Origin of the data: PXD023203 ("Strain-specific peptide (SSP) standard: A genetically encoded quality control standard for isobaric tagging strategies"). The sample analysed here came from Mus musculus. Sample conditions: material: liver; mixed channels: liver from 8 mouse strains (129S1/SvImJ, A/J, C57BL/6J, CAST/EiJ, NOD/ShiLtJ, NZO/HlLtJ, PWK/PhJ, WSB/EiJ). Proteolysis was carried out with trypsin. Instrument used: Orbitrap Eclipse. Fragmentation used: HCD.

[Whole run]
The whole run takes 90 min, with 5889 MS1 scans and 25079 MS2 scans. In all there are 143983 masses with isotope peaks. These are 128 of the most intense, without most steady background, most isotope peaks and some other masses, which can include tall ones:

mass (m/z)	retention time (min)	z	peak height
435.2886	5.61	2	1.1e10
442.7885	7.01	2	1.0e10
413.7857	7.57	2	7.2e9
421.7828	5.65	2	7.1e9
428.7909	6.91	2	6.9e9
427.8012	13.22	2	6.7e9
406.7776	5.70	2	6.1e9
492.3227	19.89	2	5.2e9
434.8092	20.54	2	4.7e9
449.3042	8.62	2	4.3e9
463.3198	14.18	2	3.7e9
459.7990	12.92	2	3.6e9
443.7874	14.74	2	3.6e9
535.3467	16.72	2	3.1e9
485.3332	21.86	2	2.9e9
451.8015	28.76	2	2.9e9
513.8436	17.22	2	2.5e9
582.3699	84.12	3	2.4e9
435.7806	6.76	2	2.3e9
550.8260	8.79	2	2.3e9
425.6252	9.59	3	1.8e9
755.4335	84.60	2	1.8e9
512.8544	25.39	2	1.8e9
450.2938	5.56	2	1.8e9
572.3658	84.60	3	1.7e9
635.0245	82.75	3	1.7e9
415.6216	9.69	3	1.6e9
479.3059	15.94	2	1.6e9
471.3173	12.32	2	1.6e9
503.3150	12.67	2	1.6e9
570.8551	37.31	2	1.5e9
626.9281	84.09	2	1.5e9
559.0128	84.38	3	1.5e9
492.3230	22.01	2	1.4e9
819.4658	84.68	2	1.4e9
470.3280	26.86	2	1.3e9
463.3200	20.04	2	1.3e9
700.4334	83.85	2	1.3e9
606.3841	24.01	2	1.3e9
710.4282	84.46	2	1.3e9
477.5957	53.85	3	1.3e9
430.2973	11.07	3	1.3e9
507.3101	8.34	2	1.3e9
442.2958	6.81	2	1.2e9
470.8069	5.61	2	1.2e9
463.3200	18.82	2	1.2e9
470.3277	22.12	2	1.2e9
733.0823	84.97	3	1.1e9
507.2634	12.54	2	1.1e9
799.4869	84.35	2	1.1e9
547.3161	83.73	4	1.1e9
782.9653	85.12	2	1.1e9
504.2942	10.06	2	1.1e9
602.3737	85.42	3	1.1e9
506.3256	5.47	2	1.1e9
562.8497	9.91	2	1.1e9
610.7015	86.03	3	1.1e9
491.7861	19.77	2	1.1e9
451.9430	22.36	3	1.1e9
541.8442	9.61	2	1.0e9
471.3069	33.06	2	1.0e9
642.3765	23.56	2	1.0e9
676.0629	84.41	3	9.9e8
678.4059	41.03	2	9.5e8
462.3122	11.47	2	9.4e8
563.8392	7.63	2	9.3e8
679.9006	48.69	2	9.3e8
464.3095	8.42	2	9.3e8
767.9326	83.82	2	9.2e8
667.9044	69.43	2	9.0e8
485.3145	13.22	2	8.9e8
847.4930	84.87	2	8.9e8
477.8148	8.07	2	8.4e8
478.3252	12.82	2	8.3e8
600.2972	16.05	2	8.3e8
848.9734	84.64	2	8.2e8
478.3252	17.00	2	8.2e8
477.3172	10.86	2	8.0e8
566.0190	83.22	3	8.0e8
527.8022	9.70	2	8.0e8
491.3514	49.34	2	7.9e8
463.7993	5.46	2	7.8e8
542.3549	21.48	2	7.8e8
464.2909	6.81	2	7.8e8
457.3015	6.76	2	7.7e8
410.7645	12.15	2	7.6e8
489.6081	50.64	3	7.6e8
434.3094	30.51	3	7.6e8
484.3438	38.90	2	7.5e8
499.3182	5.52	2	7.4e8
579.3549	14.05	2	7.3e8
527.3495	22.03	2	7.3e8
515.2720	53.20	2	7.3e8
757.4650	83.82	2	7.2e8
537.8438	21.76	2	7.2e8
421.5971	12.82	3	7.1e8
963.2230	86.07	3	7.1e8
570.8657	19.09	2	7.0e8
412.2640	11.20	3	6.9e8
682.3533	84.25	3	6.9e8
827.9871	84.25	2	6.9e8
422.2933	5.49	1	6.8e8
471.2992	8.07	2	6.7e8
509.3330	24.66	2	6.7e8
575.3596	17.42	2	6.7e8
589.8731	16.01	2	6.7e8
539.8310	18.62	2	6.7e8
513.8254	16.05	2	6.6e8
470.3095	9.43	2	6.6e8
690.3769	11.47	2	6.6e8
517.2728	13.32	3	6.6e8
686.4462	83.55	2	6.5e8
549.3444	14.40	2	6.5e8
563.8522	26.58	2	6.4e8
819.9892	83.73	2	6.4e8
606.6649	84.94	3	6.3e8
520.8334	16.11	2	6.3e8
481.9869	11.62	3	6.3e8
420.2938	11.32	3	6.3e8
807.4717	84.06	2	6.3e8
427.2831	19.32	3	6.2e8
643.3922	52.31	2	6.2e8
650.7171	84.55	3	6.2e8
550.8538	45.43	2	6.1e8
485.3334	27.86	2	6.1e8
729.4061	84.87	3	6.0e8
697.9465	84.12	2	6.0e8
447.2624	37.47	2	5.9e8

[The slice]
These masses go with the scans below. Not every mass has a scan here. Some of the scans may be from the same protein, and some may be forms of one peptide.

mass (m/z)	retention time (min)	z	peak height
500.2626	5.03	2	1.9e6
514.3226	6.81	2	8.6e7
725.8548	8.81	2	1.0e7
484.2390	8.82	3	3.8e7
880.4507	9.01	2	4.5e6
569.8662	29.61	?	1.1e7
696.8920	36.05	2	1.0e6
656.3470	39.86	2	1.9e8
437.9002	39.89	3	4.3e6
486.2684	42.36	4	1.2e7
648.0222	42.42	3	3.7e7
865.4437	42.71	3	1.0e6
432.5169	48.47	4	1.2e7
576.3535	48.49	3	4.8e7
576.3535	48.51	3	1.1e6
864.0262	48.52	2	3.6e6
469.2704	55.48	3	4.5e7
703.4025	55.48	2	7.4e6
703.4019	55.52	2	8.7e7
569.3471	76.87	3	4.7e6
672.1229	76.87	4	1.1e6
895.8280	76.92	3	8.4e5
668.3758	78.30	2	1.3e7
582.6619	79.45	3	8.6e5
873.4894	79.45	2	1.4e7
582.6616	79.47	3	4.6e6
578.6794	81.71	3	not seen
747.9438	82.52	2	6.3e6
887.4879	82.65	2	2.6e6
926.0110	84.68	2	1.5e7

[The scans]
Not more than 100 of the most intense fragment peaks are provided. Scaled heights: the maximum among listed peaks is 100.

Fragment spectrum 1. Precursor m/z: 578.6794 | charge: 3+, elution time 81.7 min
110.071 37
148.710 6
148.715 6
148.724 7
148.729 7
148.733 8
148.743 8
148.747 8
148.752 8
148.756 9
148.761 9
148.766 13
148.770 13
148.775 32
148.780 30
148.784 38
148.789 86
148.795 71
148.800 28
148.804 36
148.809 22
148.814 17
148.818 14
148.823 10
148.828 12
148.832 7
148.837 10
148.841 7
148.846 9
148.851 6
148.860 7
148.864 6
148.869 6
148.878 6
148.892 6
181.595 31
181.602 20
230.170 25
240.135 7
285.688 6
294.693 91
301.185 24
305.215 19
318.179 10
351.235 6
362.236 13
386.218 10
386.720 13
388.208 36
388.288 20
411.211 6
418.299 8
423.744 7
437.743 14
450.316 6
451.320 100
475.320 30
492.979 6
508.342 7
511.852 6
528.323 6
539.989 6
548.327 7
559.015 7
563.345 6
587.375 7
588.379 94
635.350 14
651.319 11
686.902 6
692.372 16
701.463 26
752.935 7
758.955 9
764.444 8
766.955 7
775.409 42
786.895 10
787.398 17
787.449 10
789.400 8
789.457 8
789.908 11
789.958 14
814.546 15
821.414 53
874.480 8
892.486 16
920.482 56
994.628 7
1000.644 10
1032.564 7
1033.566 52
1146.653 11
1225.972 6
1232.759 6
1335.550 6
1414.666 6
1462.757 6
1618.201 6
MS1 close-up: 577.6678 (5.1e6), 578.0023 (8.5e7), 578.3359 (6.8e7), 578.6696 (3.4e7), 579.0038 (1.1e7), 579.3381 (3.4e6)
Fragment matches: 451.320 is y1 +K[TMTpro]; 588.379 is y2 +H; 294.693 is y2++; 701.463 is y3 +I; 351.235 is y3++; 814.546 is y4 +L; 686.902 is y9++; 362.236 is b1 +[TMTpro]-G; 475.320 is b2 +L; 635.350 is b3 +C[Carbamidomethyl]; 692.372 is b4 +G; 821.414 is b5 +T[Formyl]; 920.482 is b6 +V; 1033.566 is b7 +L; 1146.653 is b8 +I; 892.486 is a6; 110.071 is Imm-H; 305.215 is cleaved tag
Leading candidate: [TMTpro]-GLC[Carbamidomethyl]GT[Formyl]VLIHK[TMTpro] (good, 90%)
Protein: Triokinase/FMN cyclase (Tkfc, Q8VC30)

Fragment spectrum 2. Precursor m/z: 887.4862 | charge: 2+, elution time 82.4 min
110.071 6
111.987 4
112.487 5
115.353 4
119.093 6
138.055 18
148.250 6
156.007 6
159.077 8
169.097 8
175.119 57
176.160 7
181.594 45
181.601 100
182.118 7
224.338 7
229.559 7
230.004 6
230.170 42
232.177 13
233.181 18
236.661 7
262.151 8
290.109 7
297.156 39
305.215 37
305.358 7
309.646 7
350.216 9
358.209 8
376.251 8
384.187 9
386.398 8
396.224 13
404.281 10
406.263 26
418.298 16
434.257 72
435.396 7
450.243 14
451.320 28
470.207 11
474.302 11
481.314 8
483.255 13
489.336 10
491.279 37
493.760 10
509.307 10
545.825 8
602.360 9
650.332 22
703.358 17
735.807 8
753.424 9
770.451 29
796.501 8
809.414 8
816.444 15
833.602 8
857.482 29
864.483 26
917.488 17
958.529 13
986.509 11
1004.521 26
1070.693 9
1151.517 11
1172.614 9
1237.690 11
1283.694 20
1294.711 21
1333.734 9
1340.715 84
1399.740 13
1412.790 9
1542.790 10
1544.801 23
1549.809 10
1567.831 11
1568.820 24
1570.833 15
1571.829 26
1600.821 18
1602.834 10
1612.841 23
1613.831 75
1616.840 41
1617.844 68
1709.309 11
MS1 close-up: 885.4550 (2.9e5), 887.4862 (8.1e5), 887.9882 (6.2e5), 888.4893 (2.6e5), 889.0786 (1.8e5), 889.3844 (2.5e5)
Fragment matches: 175.119 is y1 +R; 262.151 is y2 +S; 474.302 is y4 +VL; 602.360 is y5 +Q; 770.451 is y7 +PA; 857.482 is y8 +S; 958.529 is y9 +T; 1283.694 is y12 +PS[Formyl]L; 1340.715 is y13 +G; 434.257 is b1 +[TMTpro]-E; 491.279 is b2 +G; 703.358 is b4 +PS[Formyl]; 816.444 is b5 +L; 917.488 is b6 +T; 1004.521 is b7 +S; 1172.614 is b9 +PA; 1399.740 is b11 +QV; 358.209 is y3-NH3; 753.424 is y7-NH3; 986.509 is b7-H2O; 406.263 is a1; 297.156 is internal PAQ; 384.187 is internal SPAQ; 396.224 is internal PAQV; 509.307 is internal PAQVL; 305.215 is cleaved tag
Leading candidate: [TMTpro]-EGPS[Formyl]LTSPAQVLSR (good, 85%)
Protein: Triokinase/FMN cyclase (Tkfc, Q8VC30)

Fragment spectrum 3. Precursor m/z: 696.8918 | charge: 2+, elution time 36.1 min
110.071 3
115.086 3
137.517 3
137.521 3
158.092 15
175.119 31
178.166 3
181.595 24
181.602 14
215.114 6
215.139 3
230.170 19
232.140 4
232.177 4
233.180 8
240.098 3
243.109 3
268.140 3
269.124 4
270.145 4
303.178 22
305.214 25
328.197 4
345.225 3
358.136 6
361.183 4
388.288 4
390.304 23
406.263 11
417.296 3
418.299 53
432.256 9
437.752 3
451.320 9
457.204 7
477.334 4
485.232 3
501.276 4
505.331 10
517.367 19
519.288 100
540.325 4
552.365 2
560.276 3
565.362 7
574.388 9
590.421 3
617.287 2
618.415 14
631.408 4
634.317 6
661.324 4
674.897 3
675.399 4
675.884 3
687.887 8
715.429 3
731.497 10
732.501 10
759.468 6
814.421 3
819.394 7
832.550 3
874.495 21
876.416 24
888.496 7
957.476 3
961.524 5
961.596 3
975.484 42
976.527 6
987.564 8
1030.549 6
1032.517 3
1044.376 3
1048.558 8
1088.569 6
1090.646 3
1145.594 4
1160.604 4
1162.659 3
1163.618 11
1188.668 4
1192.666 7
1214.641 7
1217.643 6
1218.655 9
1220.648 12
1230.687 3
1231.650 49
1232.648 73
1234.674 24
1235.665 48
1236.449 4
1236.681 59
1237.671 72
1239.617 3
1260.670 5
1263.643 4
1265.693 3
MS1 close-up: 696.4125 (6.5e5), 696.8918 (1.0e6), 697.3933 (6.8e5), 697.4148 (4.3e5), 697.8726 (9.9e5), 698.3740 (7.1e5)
Fragment matches: 175.119 is y1 +R; 232.140 is y2 +G; 345.225 is y3 +L; 432.256 is y4 +S; 519.288 is y5 +S; 634.317 is y6 +D; 819.394 is y8 +GQ; 876.416 is y9 +G; 975.484 is y10 +V; 418.299 is b1 +[TMTpro]-I; 517.367 is b2 +V; 574.388 is b3 +G; 631.408 is b4 +G; 759.468 is b5 +Q; 874.495 is b6 +D; 961.524 is b7 +S; 1048.558 is b8 +S; 1218.655 is b10 +LG; 158.092 is y1-NH3; 215.114 is y2-NH3; 328.197 is y3-NH3; 501.276 is y5-H2O; 617.287 is y6-NH3; 957.476 is y10-H2O; 1030.549 is b8-H2O; 390.304 is a1; 687.887 is p-H2O++; 243.109 is internal GGQ; 358.136 is internal GGQD; 305.214 is cleaved tag
Leading candidate: [TMTpro]-IVGGQDSSLGR (firm, 99%)
Protein: Serine protease hepsin (Hpn, O35453)

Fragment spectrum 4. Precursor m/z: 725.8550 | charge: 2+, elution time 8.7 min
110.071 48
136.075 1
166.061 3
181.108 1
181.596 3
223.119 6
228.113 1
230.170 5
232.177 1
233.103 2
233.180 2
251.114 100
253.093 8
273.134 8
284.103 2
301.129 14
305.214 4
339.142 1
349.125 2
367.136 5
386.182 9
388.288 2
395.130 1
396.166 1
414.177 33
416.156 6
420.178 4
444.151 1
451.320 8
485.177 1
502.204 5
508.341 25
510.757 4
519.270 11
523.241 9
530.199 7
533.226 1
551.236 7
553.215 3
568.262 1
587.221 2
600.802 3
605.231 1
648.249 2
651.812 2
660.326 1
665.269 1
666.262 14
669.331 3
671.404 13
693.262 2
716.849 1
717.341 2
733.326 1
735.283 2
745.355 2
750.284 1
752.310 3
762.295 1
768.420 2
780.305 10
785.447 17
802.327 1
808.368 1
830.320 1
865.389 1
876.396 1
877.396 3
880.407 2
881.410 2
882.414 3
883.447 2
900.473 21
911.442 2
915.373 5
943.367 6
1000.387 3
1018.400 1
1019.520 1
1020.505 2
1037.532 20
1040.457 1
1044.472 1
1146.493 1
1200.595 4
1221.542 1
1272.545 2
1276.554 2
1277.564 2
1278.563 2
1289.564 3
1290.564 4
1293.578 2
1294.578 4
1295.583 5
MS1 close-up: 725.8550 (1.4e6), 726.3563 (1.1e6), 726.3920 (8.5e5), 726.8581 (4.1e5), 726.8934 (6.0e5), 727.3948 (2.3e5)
Fragment matches: 451.320 is y1 +K[TMTpro]; 508.341 is y2 +G; 671.404 is y3 +Y; 785.447 is y4 +N; 900.473 is y5 +D; 1037.532 is y6 +H; 519.270 is y6++; 1200.595 is y7 +Y; 600.802 is y7++; 669.331 is y8++ +H; 251.114 is b2 +[Acetyl]-AH; 414.177 is b3 +Y; 551.236 is b4 +H; 666.262 is b5 +D; 780.305 is b6 +N; 943.367 is b7 +Y; 1000.387 is b8 +G; 768.420 is y4-NH3; 883.447 is y5-NH3; 1019.520 is y6-H2O; 1020.505 is y6-NH3; 510.757 is y6-NH3++; 660.326 is y8-H2O++; 233.103 is b2-H2O; 396.166 is b3-H2O; 533.226 is b4-H2O; 648.249 is b5-H2O; 762.295 is b6-H2O; 223.119 is a2; 386.182 is a3; 523.241 is a4; 752.310 is a6; 915.373 is a7; 716.849 is p-H2O++; 717.341 is p-NH3++; 253.093 is internal HD; 273.134 is internal HY-CO; 301.129 is internal HY; 367.136 is internal HDN; 416.156 is internal YHD; 530.199 is internal YHDN; 553.215 is internal HYHD; 110.071 is Imm-H; 136.075 is Imm-Y; 305.214 is cleaved tag
Leading candidate: [Acetyl]-AHYHDNYGK[TMTpro] (firm, 99%)
Protein: Uricase (Uox, P25688)

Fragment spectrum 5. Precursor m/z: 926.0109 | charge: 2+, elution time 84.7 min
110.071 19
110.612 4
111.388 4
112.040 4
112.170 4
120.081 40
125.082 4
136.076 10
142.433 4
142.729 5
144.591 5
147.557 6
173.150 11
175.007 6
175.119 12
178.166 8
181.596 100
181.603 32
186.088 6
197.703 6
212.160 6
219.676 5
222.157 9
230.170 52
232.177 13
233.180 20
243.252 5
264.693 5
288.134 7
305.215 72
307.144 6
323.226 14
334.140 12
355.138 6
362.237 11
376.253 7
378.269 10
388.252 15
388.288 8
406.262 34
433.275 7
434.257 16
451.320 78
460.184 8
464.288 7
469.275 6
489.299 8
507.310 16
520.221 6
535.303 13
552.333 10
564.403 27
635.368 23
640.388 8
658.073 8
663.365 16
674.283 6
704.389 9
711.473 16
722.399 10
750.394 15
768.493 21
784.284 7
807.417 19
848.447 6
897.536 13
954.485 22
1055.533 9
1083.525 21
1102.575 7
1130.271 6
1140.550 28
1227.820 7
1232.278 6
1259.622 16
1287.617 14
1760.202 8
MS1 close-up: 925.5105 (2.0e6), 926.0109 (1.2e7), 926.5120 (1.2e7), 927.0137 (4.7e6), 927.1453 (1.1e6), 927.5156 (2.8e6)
Fragment matches: no ion series assigned
Leading candidate: not identified

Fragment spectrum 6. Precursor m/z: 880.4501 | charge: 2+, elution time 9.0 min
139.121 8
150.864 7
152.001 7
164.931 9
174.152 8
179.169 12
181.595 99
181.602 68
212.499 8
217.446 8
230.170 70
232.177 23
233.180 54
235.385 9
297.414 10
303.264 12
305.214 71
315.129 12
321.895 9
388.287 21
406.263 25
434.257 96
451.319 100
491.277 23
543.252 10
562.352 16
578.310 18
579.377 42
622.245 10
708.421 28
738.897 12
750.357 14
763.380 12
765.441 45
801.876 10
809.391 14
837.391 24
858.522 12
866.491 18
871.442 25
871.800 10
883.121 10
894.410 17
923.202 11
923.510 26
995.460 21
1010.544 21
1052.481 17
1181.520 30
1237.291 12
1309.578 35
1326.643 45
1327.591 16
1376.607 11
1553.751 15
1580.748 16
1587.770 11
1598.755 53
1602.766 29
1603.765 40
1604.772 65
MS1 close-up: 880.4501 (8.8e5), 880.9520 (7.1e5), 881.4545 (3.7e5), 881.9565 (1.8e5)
Fragment matches: 451.319 is y1 +K[TMTpro]; 579.377 is y2 +Q; 708.421 is y3 +E; 765.441 is y4 +G; 866.491 is y5 +T; 923.510 is y6 +G; 1010.544 is y7 +S; 1326.643 is y11; 434.257 is b1 +[TMTpro]-E; 491.277 is b2 +G; 578.310 is b3 +S; 750.357 is b5 +GS[Formyl]; 837.391 is b6 +S; 894.410 is b7 +G; 995.460 is b8 +T; 1052.481 is b9 +G; 1181.520 is b10 +E; 1309.578 is b11 +Q; 562.352 is y2-NH3; 406.263 is a1; 809.391 is a6; 871.442 is p-H2O++; 315.129 is internal GEQ; 305.214 is cleaved tag
Leading candidate: [TMTpro]-EGSGS[Formyl]SGTGEQK[TMTpro] (fair, 80%)
Protein: Stress-70 protein, mitochondrial (Hspa9, P38647), if the peptide is right

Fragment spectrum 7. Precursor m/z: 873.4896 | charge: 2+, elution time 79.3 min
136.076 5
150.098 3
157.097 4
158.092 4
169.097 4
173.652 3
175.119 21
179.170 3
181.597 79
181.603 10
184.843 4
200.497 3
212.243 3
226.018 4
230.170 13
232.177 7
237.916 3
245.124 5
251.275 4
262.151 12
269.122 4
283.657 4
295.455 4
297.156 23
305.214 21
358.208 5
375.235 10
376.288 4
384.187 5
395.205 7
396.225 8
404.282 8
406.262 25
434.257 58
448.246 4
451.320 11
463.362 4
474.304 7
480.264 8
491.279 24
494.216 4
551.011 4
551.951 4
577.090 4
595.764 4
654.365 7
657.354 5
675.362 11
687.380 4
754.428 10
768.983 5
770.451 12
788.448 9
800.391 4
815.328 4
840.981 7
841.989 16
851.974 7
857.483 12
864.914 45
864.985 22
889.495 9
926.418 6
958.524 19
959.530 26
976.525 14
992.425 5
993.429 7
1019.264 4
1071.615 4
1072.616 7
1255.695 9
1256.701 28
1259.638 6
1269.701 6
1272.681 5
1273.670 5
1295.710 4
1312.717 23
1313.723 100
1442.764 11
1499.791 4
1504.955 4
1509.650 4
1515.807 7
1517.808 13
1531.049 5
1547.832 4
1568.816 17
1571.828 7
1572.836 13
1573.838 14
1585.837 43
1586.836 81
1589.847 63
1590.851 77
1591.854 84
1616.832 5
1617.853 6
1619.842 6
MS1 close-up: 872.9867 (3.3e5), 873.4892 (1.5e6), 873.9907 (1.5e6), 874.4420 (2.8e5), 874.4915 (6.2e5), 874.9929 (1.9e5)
Relative to scan 2, the neutral mass is about 27.99 Da lighter. Shared peaks include that scan's b1, b2, y1, y2, y4, y7, y8 and y9. Shifted by that mass: scan 2's b4 to 675.362, b5 to 788.448, b6 to 889.495, b7 to 976.525, y12 to 1255.695.
Fragment matches: 175.119 is y1 +R; 262.151 is y2 +S; 375.235 is y3 +L; 474.304 is y4 +V; 770.451 is y7 +PAQ; 857.483 is y8 +S; 958.524 is y9 +T; 1071.615 is y10 +L; 1255.695 is y12 +PS; 1312.717 is y13 +G; 434.257 is b1 +[TMTpro]-E; 491.279 is b2 +G; 675.362 is b4 +PS; 788.448 is b5 +L; 889.495 is b6 +T; 976.525 is b7 +S; 1272.681 is b10 +PAQ; 158.092 is y1-NH3; 245.124 is y2-NH3; 358.208 is y3-NH3; 657.354 is b4-H2O; 406.262 is a1; 297.156 is internal PAQ; 384.187 is internal SPAQ; 396.225 is internal PAQV; 305.214 is cleaved tag; 1273.670 is b10 M+1
Leading candidate: [TMTpro]-EGPSLTSPAQVLSR (firm, 99%)
Protein: Triokinase/FMN cyclase (Tkfc, Q8VC30)

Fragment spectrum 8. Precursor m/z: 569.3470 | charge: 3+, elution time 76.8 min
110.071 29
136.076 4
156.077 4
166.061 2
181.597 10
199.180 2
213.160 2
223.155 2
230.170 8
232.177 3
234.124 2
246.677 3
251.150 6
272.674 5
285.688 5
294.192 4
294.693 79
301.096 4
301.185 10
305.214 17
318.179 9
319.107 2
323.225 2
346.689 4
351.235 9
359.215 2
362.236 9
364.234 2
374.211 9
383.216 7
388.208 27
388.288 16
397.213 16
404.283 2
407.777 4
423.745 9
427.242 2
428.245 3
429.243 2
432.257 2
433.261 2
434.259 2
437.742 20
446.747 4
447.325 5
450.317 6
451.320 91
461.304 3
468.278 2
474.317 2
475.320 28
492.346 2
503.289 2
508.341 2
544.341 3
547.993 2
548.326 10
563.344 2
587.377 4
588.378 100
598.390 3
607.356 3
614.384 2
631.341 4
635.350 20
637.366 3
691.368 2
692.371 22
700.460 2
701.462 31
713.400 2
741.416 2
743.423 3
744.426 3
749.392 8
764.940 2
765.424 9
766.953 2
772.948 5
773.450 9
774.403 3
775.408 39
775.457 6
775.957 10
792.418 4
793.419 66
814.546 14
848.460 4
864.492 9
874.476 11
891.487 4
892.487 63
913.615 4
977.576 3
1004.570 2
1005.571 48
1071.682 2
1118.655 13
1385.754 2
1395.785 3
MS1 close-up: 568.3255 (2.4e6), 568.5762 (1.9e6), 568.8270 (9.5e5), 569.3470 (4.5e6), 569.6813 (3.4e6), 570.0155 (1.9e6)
Relative to scan 1, the neutral mass is about 28.00 Da lighter. Recurring here: scan 1's b3, b4, y1, y2, y2++, y3, y3++ and y4. Moved by the same mass: that scan's b5 to 793.419, b6 to 892.487, b7 to 1005.571, b8 to 1118.655.
Fragment matches: 451.320 is y1 +K[TMTpro]; 588.378 is y2 +H; 294.693 is y2++; 701.462 is y3 +I; 351.235 is y3++; 814.546 is y4 +L; 407.777 is y4++; 913.615 is y5 +V; 1071.682 is y7 +GT; 362.236 is b1 +[TMTpro]-G; 475.320 is b2 +L; 635.350 is b3 +C[Carbamidomethyl]; 692.371 is b4 +G; 793.419 is b5 +T; 892.487 is b6 +V; 1005.571 is b7 +L; 1118.655 is b8 +I; 775.408 is b5-H2O; 874.476 is b6-H2O; 447.325 is a2; 607.356 is a3; 765.424 is a5; 864.492 is a6; 977.576 is a7; 563.344 is p-H2O+++; 213.160 is internal VL; 223.155 is internal IH-CO; 251.150 is internal IH; 301.096 is internal C[Carbamidomethyl]GT-H2O; 319.107 is internal C[Carbamidomethyl]GT; 364.234 is internal LIH; 110.071 is Imm-H; 305.214 is cleaved tag
Leading candidate: [TMTpro]-GLC[Carbamidomethyl]GTVLIHK[TMTpro] (firm, 99%)
Protein: Triokinase/FMN cyclase (Tkfc, Q8VC30)

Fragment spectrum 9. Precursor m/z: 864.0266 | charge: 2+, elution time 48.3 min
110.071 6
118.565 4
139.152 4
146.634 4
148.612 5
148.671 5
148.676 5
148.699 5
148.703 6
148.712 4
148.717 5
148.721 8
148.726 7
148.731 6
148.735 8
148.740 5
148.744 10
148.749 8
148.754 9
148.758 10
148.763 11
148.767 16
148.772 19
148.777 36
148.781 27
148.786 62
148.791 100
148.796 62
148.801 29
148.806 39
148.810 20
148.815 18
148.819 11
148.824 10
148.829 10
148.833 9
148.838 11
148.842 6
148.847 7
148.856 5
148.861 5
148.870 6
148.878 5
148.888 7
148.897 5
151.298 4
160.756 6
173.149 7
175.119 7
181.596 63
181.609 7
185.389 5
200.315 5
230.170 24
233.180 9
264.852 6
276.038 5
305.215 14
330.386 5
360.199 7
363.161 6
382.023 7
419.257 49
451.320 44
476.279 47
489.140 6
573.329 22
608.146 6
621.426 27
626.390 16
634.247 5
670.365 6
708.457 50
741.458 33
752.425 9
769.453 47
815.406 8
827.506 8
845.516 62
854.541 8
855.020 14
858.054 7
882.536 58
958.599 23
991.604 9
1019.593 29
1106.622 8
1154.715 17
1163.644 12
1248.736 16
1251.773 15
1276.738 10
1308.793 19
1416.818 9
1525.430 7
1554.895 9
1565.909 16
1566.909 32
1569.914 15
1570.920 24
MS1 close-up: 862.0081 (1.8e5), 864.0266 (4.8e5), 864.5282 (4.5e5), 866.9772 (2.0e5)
Fragment matches: 451.320 is y1 +K[TMTpro]; 621.426 is y3 +GI; 708.457 is y4 +S; 845.516 is y5 +H; 958.599 is y6 +I; 1154.715 is y8 +PV; 1251.773 is y9 +P; 626.390 is y9++; 1308.793 is y10 +G; 419.257 is b1 +[TMTpro]-N; 476.279 is b2 +G; 573.329 is b3 +P; 769.453 is b5 +PV; 882.536 is b6 +I; 1019.593 is b7 +H; 1106.622 is b8 +S; 1163.644 is b9 +G; 1276.738 is b10 +I; 827.506 is y5-H2O; 752.425 is b5-NH3; 741.458 is a5; 854.541 is a6; 991.604 is a7; 1248.736 is a10; 855.020 is p-H2O++; 110.071 is Imm-H; 305.215 is cleaved tag
Leading candidate: [TMTpro]-NGPPVIHSGIK[TMTpro] (firm, 99%)
Protein: Uricase (Uox, P25688)

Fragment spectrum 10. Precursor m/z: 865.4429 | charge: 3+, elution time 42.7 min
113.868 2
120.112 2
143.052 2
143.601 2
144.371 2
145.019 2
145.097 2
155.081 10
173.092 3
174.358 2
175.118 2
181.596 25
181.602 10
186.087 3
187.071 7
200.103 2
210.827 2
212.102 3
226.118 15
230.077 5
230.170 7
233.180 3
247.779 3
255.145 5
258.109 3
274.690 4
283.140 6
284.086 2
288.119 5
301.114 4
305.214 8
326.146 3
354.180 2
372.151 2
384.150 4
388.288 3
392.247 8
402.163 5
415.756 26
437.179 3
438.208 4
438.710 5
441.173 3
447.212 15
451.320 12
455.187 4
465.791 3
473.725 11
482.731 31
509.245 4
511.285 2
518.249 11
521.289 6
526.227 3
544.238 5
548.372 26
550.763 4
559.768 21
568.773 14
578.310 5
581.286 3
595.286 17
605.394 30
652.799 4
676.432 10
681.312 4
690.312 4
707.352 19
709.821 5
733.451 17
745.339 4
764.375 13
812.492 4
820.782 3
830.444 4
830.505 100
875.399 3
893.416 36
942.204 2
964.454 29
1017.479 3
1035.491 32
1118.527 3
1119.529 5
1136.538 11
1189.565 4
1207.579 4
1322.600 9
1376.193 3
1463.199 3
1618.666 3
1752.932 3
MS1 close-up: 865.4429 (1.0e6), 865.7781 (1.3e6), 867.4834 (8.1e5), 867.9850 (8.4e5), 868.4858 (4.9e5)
Fragment matches: 451.320 is y1 +K[TMTpro]; 548.372 is y2 +P; 274.690 is y2++; 605.394 is y3 +G; 676.432 is y4 +A; 733.451 is y5 +G; 830.505 is y6 +P; 415.756 is y6++; 392.247 is b1 +[TMTpro]-S; 521.289 is b2 +E; 578.310 is b3 +G; 707.352 is b4 +E; 764.375 is b5 +G; 893.416 is b6 +E; 964.454 is b7 +A; 1035.491 is b8 +A; 1136.538 is b9 +T; 1207.579 is b10 +A; 1322.600 is b11 +D; 875.399 is b6-H2O; 1017.479 is b8-H2O; 1118.527 is b9-H2O; 1189.565 is b10-H2O; 145.097 is internal AT-CO; 155.081 is internal PG; 173.092 is internal AT; 186.087 is internal GGA; 187.071 is internal EG; 200.103 is internal GAA; 226.118 is internal PGA; 230.077 is internal DGG; 258.109 is internal GEA; 283.140 is internal PGAG; 288.119 is internal TAD; 301.114 is internal ADGG; 305.214 is cleaved tag
Leading candidate: [TMTpro]-SEGEGEAATADGGAASVPGAGPK[TMTpro] (firm, 99%)
Protein: BRISC and BRCA1-A complex member 1 (Babam1, Q3UI43)

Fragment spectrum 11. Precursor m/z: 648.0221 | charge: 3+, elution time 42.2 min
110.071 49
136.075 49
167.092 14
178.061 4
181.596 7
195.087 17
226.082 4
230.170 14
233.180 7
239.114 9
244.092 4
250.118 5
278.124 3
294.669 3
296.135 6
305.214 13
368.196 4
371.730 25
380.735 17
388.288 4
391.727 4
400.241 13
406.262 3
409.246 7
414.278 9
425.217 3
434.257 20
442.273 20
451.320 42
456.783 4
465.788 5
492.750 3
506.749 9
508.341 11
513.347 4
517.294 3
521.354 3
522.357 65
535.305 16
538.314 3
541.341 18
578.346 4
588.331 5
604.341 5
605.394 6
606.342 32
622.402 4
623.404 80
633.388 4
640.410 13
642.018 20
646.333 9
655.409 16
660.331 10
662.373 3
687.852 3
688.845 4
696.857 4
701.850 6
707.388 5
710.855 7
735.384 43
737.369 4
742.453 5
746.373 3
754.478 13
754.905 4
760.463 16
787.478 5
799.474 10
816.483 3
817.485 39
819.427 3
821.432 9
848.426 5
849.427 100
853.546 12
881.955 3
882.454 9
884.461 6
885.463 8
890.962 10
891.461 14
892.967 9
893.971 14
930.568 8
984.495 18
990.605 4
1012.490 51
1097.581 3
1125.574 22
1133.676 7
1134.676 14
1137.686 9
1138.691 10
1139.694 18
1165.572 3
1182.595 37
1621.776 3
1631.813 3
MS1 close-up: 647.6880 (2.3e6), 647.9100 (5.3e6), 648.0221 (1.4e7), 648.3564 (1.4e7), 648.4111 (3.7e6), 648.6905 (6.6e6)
Fragment matches: 451.320 is y1 +K[TMTpro]; 522.357 is y2 +A; 623.404 is y3 +T; 760.463 is y4 +H; 380.735 is y4++; 817.485 is y5 +G; 409.246 is y5++; 930.568 is y6 +L; 465.788 is y6++; 604.341 is y8++ +NY; 754.905 is y11++ +TAE; 434.257 is b1 +[TMTpro]-E; 535.305 is b2 +T; 606.342 is b3 +A; 735.384 is b4 +E; 849.427 is b5 +N; 1012.490 is b6 +Y; 1125.574 is b7 +L; 1182.595 is b8 +G; 660.331 is b9++ +H; 710.855 is b10++ +T; 746.373 is b11++ +A; 605.394 is y3-H2O; 742.453 is y4-H2O; 371.730 is y4-H2O++; 799.474 is y5-H2O; 400.241 is y5-H2O++; 456.783 is y6-H2O++; 538.314 is y7-H2O++; 517.294 is b2-H2O; 588.331 is b3-H2O; 1165.572 is b8-NH3; 701.850 is b10-H2O++; 737.369 is b11-H2O++; 406.262 is a1; 578.346 is a3; 707.388 is a4; 821.432 is a5; 984.495 is a6; 1097.581 is a7; 642.018 is p-H2O+++; 167.092 is internal GH-CO; 195.087 is internal GH; 226.082 is internal EN-H2O; 239.114 is internal HT; 244.092 is internal EN; 278.124 is internal GHT-H2O; 296.135 is internal GHT; 110.071 is Imm-H; 136.075 is Imm-Y; 305.214 is cleaved tag
Leading candidate: [TMTpro]-ETAENYLGHTAK[TMTpro] (firm, 99%)
Protein: Stress-70 protein, mitochondrial (Hspa9, P38647)

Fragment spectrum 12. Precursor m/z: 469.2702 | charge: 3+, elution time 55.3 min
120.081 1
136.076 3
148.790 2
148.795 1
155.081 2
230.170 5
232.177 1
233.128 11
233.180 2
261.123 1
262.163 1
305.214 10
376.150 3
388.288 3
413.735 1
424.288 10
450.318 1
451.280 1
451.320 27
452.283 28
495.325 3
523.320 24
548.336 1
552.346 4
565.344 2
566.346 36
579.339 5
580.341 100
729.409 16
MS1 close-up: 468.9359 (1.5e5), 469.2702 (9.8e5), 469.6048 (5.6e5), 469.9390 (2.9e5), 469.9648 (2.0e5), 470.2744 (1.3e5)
Fragment matches: 451.320 is y1 +K[TMTpro]; 566.346 is y2 +D; 729.409 is y3 +Y; 413.735 is y4++ +P; 452.283 is b1 +[TMTpro]-F; 523.320 is b2 +A; 580.341 is b3 +G; 548.336 is y2-H2O; 424.288 is a1; 495.325 is a2; 552.346 is a3; 155.081 is internal GP; 233.128 is internal PY-CO; 261.123 is internal PY; 376.150 is internal PYD; 120.081 is Imm-F; 136.076 is Imm-Y; 305.214 is cleaved tag
Leading candidate: [TMTpro]-FAGPYDK[TMTpro] (firm, 99%)
Protein: Uricase (Uox, P25688)

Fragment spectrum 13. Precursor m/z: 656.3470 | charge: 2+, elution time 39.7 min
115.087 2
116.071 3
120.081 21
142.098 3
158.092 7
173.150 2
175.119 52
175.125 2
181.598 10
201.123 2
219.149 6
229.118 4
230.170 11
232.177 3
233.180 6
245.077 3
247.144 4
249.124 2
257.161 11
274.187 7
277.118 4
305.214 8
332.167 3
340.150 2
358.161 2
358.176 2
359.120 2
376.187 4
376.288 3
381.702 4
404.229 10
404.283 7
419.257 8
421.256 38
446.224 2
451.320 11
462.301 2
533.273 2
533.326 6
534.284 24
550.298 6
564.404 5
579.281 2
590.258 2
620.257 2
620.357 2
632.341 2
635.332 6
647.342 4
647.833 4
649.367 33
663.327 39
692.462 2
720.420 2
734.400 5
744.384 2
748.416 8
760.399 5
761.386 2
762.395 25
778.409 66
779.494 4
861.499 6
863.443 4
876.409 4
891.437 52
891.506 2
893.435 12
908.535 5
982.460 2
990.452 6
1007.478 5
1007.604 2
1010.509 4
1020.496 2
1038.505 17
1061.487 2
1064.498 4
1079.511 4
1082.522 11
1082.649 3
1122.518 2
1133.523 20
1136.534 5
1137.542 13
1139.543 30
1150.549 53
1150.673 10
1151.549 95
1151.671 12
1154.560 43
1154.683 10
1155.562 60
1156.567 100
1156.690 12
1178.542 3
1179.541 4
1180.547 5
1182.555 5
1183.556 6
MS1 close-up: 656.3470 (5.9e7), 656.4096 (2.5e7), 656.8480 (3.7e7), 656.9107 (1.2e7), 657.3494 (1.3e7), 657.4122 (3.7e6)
Fragment matches: 175.119 is y1 +R; 274.187 is y2 +V; 421.256 is y3 +F; 550.298 is y4 +E; 649.367 is y5 +V; 778.409 is y6 +E; 893.435 is y7 +D; 419.257 is b1 +[TMTpro]-N; 534.284 is b2 +D; 663.327 is b3 +E; 762.395 is b4 +V; 891.437 is b5 +E; 1038.505 is b6 +F; 158.092 is y1-NH3; 257.161 is y2-NH3; 404.229 is y3-NH3; 533.273 is y4-NH3; 632.341 is y5-NH3; 760.399 is y6-H2O; 761.386 is y6-NH3; 876.409 is y7-NH3; 744.384 is b4-H2O; 1020.496 is b6-H2O; 635.332 is a3; 734.400 is a4; 863.443 is a5; 1010.509 is a6; 647.342 is p-H2O++; 647.833 is p-NH3++; 201.123 is internal EV-CO; 219.149 is internal FV-CO; 229.118 is internal EV; 245.077 is internal DE; 247.144 is internal FV; 249.124 is internal EF-CO; 277.118 is internal EF; 340.150 is internal EVE-H2O; 358.161 is internal EVE; 358.176 is internal VEF-H2O; 376.187 is internal VEF; 120.081 is Imm-F; 305.214 is cleaved tag
Leading candidate: [TMTpro]-NDEVEFVR (firm, 99%)
Protein: Uricase (Uox, P25688)

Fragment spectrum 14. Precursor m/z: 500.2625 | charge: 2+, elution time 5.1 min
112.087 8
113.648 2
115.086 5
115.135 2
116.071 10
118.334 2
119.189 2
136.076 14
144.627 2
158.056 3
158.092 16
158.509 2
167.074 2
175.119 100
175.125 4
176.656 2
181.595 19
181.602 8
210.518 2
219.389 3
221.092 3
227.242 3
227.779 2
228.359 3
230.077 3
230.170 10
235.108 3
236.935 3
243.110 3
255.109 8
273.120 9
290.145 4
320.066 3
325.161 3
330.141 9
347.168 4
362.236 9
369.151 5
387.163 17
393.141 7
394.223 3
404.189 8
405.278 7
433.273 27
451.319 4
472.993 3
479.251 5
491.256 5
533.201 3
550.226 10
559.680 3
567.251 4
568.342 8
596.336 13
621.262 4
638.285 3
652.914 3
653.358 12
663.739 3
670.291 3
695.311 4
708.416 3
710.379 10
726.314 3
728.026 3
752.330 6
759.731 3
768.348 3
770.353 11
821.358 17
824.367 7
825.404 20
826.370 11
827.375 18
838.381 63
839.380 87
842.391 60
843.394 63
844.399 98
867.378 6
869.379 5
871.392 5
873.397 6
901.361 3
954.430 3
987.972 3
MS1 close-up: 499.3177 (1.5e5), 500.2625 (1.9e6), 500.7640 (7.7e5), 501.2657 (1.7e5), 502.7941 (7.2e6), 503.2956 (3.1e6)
Fragment matches: 175.119 is y1 +R; 290.145 is y2 +D; 347.168 is y3 +G; 404.189 is y4 +G; 567.251 is y5 +Y; 638.285 is y6 +A; 362.236 is b1 +[TMTpro]-G; 433.273 is b2 +A; 596.336 is b3 +Y; 653.358 is b4 +G; 710.379 is b5 +G; 825.404 is b6 +D; 158.092 is y1-NH3; 273.120 is y2-NH3; 330.141 is y3-NH3; 387.163 is y4-NH3; 550.226 is y5-NH3; 621.262 is y6-NH3; 405.278 is a2; 568.342 is a3; 491.256 is p-H2O++; 230.077 is internal GGD; 393.141 is internal YGGD; 112.087 is Imm-R-NH3; 136.076 is Imm-Y
Leading candidate: [TMTpro]-GAYGGDR (firm, 99%)
Protein: TAF15 RNA polymerase II, TATA box binding protein (TBP)-associated factor (Taf15, Q8BQ46)

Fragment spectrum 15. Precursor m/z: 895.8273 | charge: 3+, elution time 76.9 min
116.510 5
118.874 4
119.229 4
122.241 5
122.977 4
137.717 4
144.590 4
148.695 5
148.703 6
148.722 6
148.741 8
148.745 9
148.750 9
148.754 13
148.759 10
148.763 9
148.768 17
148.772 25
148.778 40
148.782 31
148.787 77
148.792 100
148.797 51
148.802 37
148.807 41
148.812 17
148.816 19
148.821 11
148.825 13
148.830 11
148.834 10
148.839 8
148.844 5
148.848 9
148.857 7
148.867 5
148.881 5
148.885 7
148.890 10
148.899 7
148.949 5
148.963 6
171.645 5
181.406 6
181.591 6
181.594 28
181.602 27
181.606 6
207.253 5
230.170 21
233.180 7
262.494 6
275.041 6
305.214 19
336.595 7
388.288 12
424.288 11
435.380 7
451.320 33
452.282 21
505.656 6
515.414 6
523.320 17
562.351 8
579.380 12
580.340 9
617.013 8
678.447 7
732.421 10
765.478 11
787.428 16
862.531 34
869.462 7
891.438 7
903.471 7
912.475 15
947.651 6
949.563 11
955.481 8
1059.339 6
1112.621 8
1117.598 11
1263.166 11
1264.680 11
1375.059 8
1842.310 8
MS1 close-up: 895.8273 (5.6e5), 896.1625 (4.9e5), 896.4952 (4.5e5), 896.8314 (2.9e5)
Compared with scan 12, this peptide measures about 1279.67 Da heavier. Recurring here: scan 12's b1, b2, b3 and y1.
Fragment matches: 451.320 is y1 +K[TMTpro]; 579.380 is y2 +Q; 678.447 is y3 +V; 765.478 is y4 +S; 862.531 is y5 +P; 949.563 is y6 +S; 1112.621 is y7 +Y; 1117.598 is y15++; 452.282 is b1 +[TMTpro]-F; 523.320 is b2 +A; 580.340 is b3 +G; 955.481 is b6 +PYD; 787.428 is b9++ +K[TMTpro]GE; 912.475 is b11++ +YS; 903.471 is b11-H2O++; 424.288 is a1; 305.214 is cleaved tag
Leading candidate: [TMTpro]-FAGPYDK[TMTpro]GEYSPSVQK[TMTpro] (firm, 99%)
Protein: Uricase (Uox, P25688)

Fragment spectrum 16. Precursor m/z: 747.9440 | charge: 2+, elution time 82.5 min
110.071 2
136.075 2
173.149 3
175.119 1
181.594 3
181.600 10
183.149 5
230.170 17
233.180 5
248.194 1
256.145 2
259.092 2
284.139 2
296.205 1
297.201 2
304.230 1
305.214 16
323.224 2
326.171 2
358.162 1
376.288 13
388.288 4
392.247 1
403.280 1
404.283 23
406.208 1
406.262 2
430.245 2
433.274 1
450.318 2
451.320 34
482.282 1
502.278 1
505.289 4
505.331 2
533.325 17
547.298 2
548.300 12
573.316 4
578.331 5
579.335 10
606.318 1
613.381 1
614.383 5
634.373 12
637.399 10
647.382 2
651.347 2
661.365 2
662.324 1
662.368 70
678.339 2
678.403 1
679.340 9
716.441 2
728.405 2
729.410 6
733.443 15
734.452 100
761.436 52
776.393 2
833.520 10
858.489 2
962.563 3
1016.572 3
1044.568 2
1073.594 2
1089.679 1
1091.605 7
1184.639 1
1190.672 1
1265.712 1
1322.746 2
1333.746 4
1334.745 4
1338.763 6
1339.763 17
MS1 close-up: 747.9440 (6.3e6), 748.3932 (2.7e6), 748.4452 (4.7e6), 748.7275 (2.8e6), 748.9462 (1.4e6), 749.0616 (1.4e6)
Fragment matches: 451.320 is y1 +K[TMTpro]; 637.399 is y2 +W; 734.452 is y3 +P; 833.520 is y4 +V; 962.563 is y5 +E; 1091.605 is y6 +E; 404.283 is b1 +[TMTpro]-V; 533.325 is b2 +E; 662.368 is b3 +E; 761.436 is b4 +V; 858.489 is b5 +P; 1044.568 is b6 +W; 716.441 is y3-H2O; 1073.594 is y6-H2O; 376.288 is a1; 505.331 is a2; 634.373 is a3; 733.443 is a4; 1016.572 is a6; 256.145 is internal PW-CO; 259.092 is internal EE; 284.139 is internal PW; 326.171 is internal EVP; 358.162 is internal EEV; 305.214 is cleaved tag
Leading candidate: [TMTpro]-VEEVPWK[TMTpro] (firm, 99%)
Protein: Uricase (Uox, P25688)

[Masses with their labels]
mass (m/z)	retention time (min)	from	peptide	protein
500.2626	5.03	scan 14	[TMTpro]-GAYGGDR	Taf15
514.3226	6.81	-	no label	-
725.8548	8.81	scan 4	[Acetyl]-AHYHDNYGK[TMTpro]	Uox
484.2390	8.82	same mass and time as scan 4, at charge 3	[Acetyl]-AHYHDNYGK[TMTpro]	Uox
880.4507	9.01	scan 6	[TMTpro]-EGSGS[Formyl]SGTGEQK[TMTpro] (uncertain)	Hspa9, if the peptide is right
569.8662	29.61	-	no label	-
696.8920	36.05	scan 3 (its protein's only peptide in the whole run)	[TMTpro]-IVGGQDSSLGR	Hpn (rests on one peptide)
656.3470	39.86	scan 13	[TMTpro]-NDEVEFVR	Uox
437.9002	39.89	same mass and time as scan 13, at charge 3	[TMTpro]-NDEVEFVR	Uox
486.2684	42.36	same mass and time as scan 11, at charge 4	[TMTpro]-ETAENYLGHTAK[TMTpro]	Hspa9
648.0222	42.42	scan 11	[TMTpro]-ETAENYLGHTAK[TMTpro]	Hspa9
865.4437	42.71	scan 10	[TMTpro]-SEGEGEAATADGGAASVPGAGPK[TMTpro]	Babam1
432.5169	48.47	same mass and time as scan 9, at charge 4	[TMTpro]-NGPPVIHSGIK[TMTpro]	Uox
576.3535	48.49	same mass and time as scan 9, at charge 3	[TMTpro]-NGPPVIHSGIK[TMTpro]	Uox
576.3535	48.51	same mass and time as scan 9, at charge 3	[TMTpro]-NGPPVIHSGIK[TMTpro]	Uox
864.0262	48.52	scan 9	[TMTpro]-NGPPVIHSGIK[TMTpro]	Uox
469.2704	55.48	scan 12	[TMTpro]-FAGPYDK[TMTpro]	Uox
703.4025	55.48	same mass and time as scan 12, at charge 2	[TMTpro]-FAGPYDK[TMTpro]	Uox
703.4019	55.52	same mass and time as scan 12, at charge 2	[TMTpro]-FAGPYDK[TMTpro]	Uox
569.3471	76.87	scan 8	[TMTpro]-GLC[Carbamidomethyl]GTVLIHK[TMTpro]	Tkfc
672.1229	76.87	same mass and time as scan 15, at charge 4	[TMTpro]-FAGPYDK[TMTpro]GEYSPSVQK[TMTpro]	Uox
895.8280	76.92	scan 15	[TMTpro]-FAGPYDK[TMTpro]GEYSPSVQK[TMTpro]	Uox
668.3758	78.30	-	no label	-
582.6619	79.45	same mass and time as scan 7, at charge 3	[TMTpro]-EGPSLTSPAQVLSR	Tkfc
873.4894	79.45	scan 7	[TMTpro]-EGPSLTSPAQVLSR	Tkfc
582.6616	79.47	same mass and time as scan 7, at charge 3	[TMTpro]-EGPSLTSPAQVLSR	Tkfc
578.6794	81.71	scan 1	[TMTpro]-GLC[Carbamidomethyl]GT[Formyl]VLIHK[TMTpro]	Tkfc
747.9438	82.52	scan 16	[TMTpro]-VEEVPWK[TMTpro]	Uox
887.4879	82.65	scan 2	[TMTpro]-EGPS[Formyl]LTSPAQVLSR	Tkfc
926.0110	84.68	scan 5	no label	-

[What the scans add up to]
- Scans 1, 2, 7 and 8: 2 peptides of Triokinase/FMN cyclase (Tkfc, Q8VC30). These scans cover residues 153-162 and 421-434 of its 578 residues.
- Scans 4, 9, 12, 13, 15 and 16: 6 peptides of Uricase (Uox, P25688). These scans cover residues 2-18, 112-118, 148-158 and 221-236 of its 303 residues.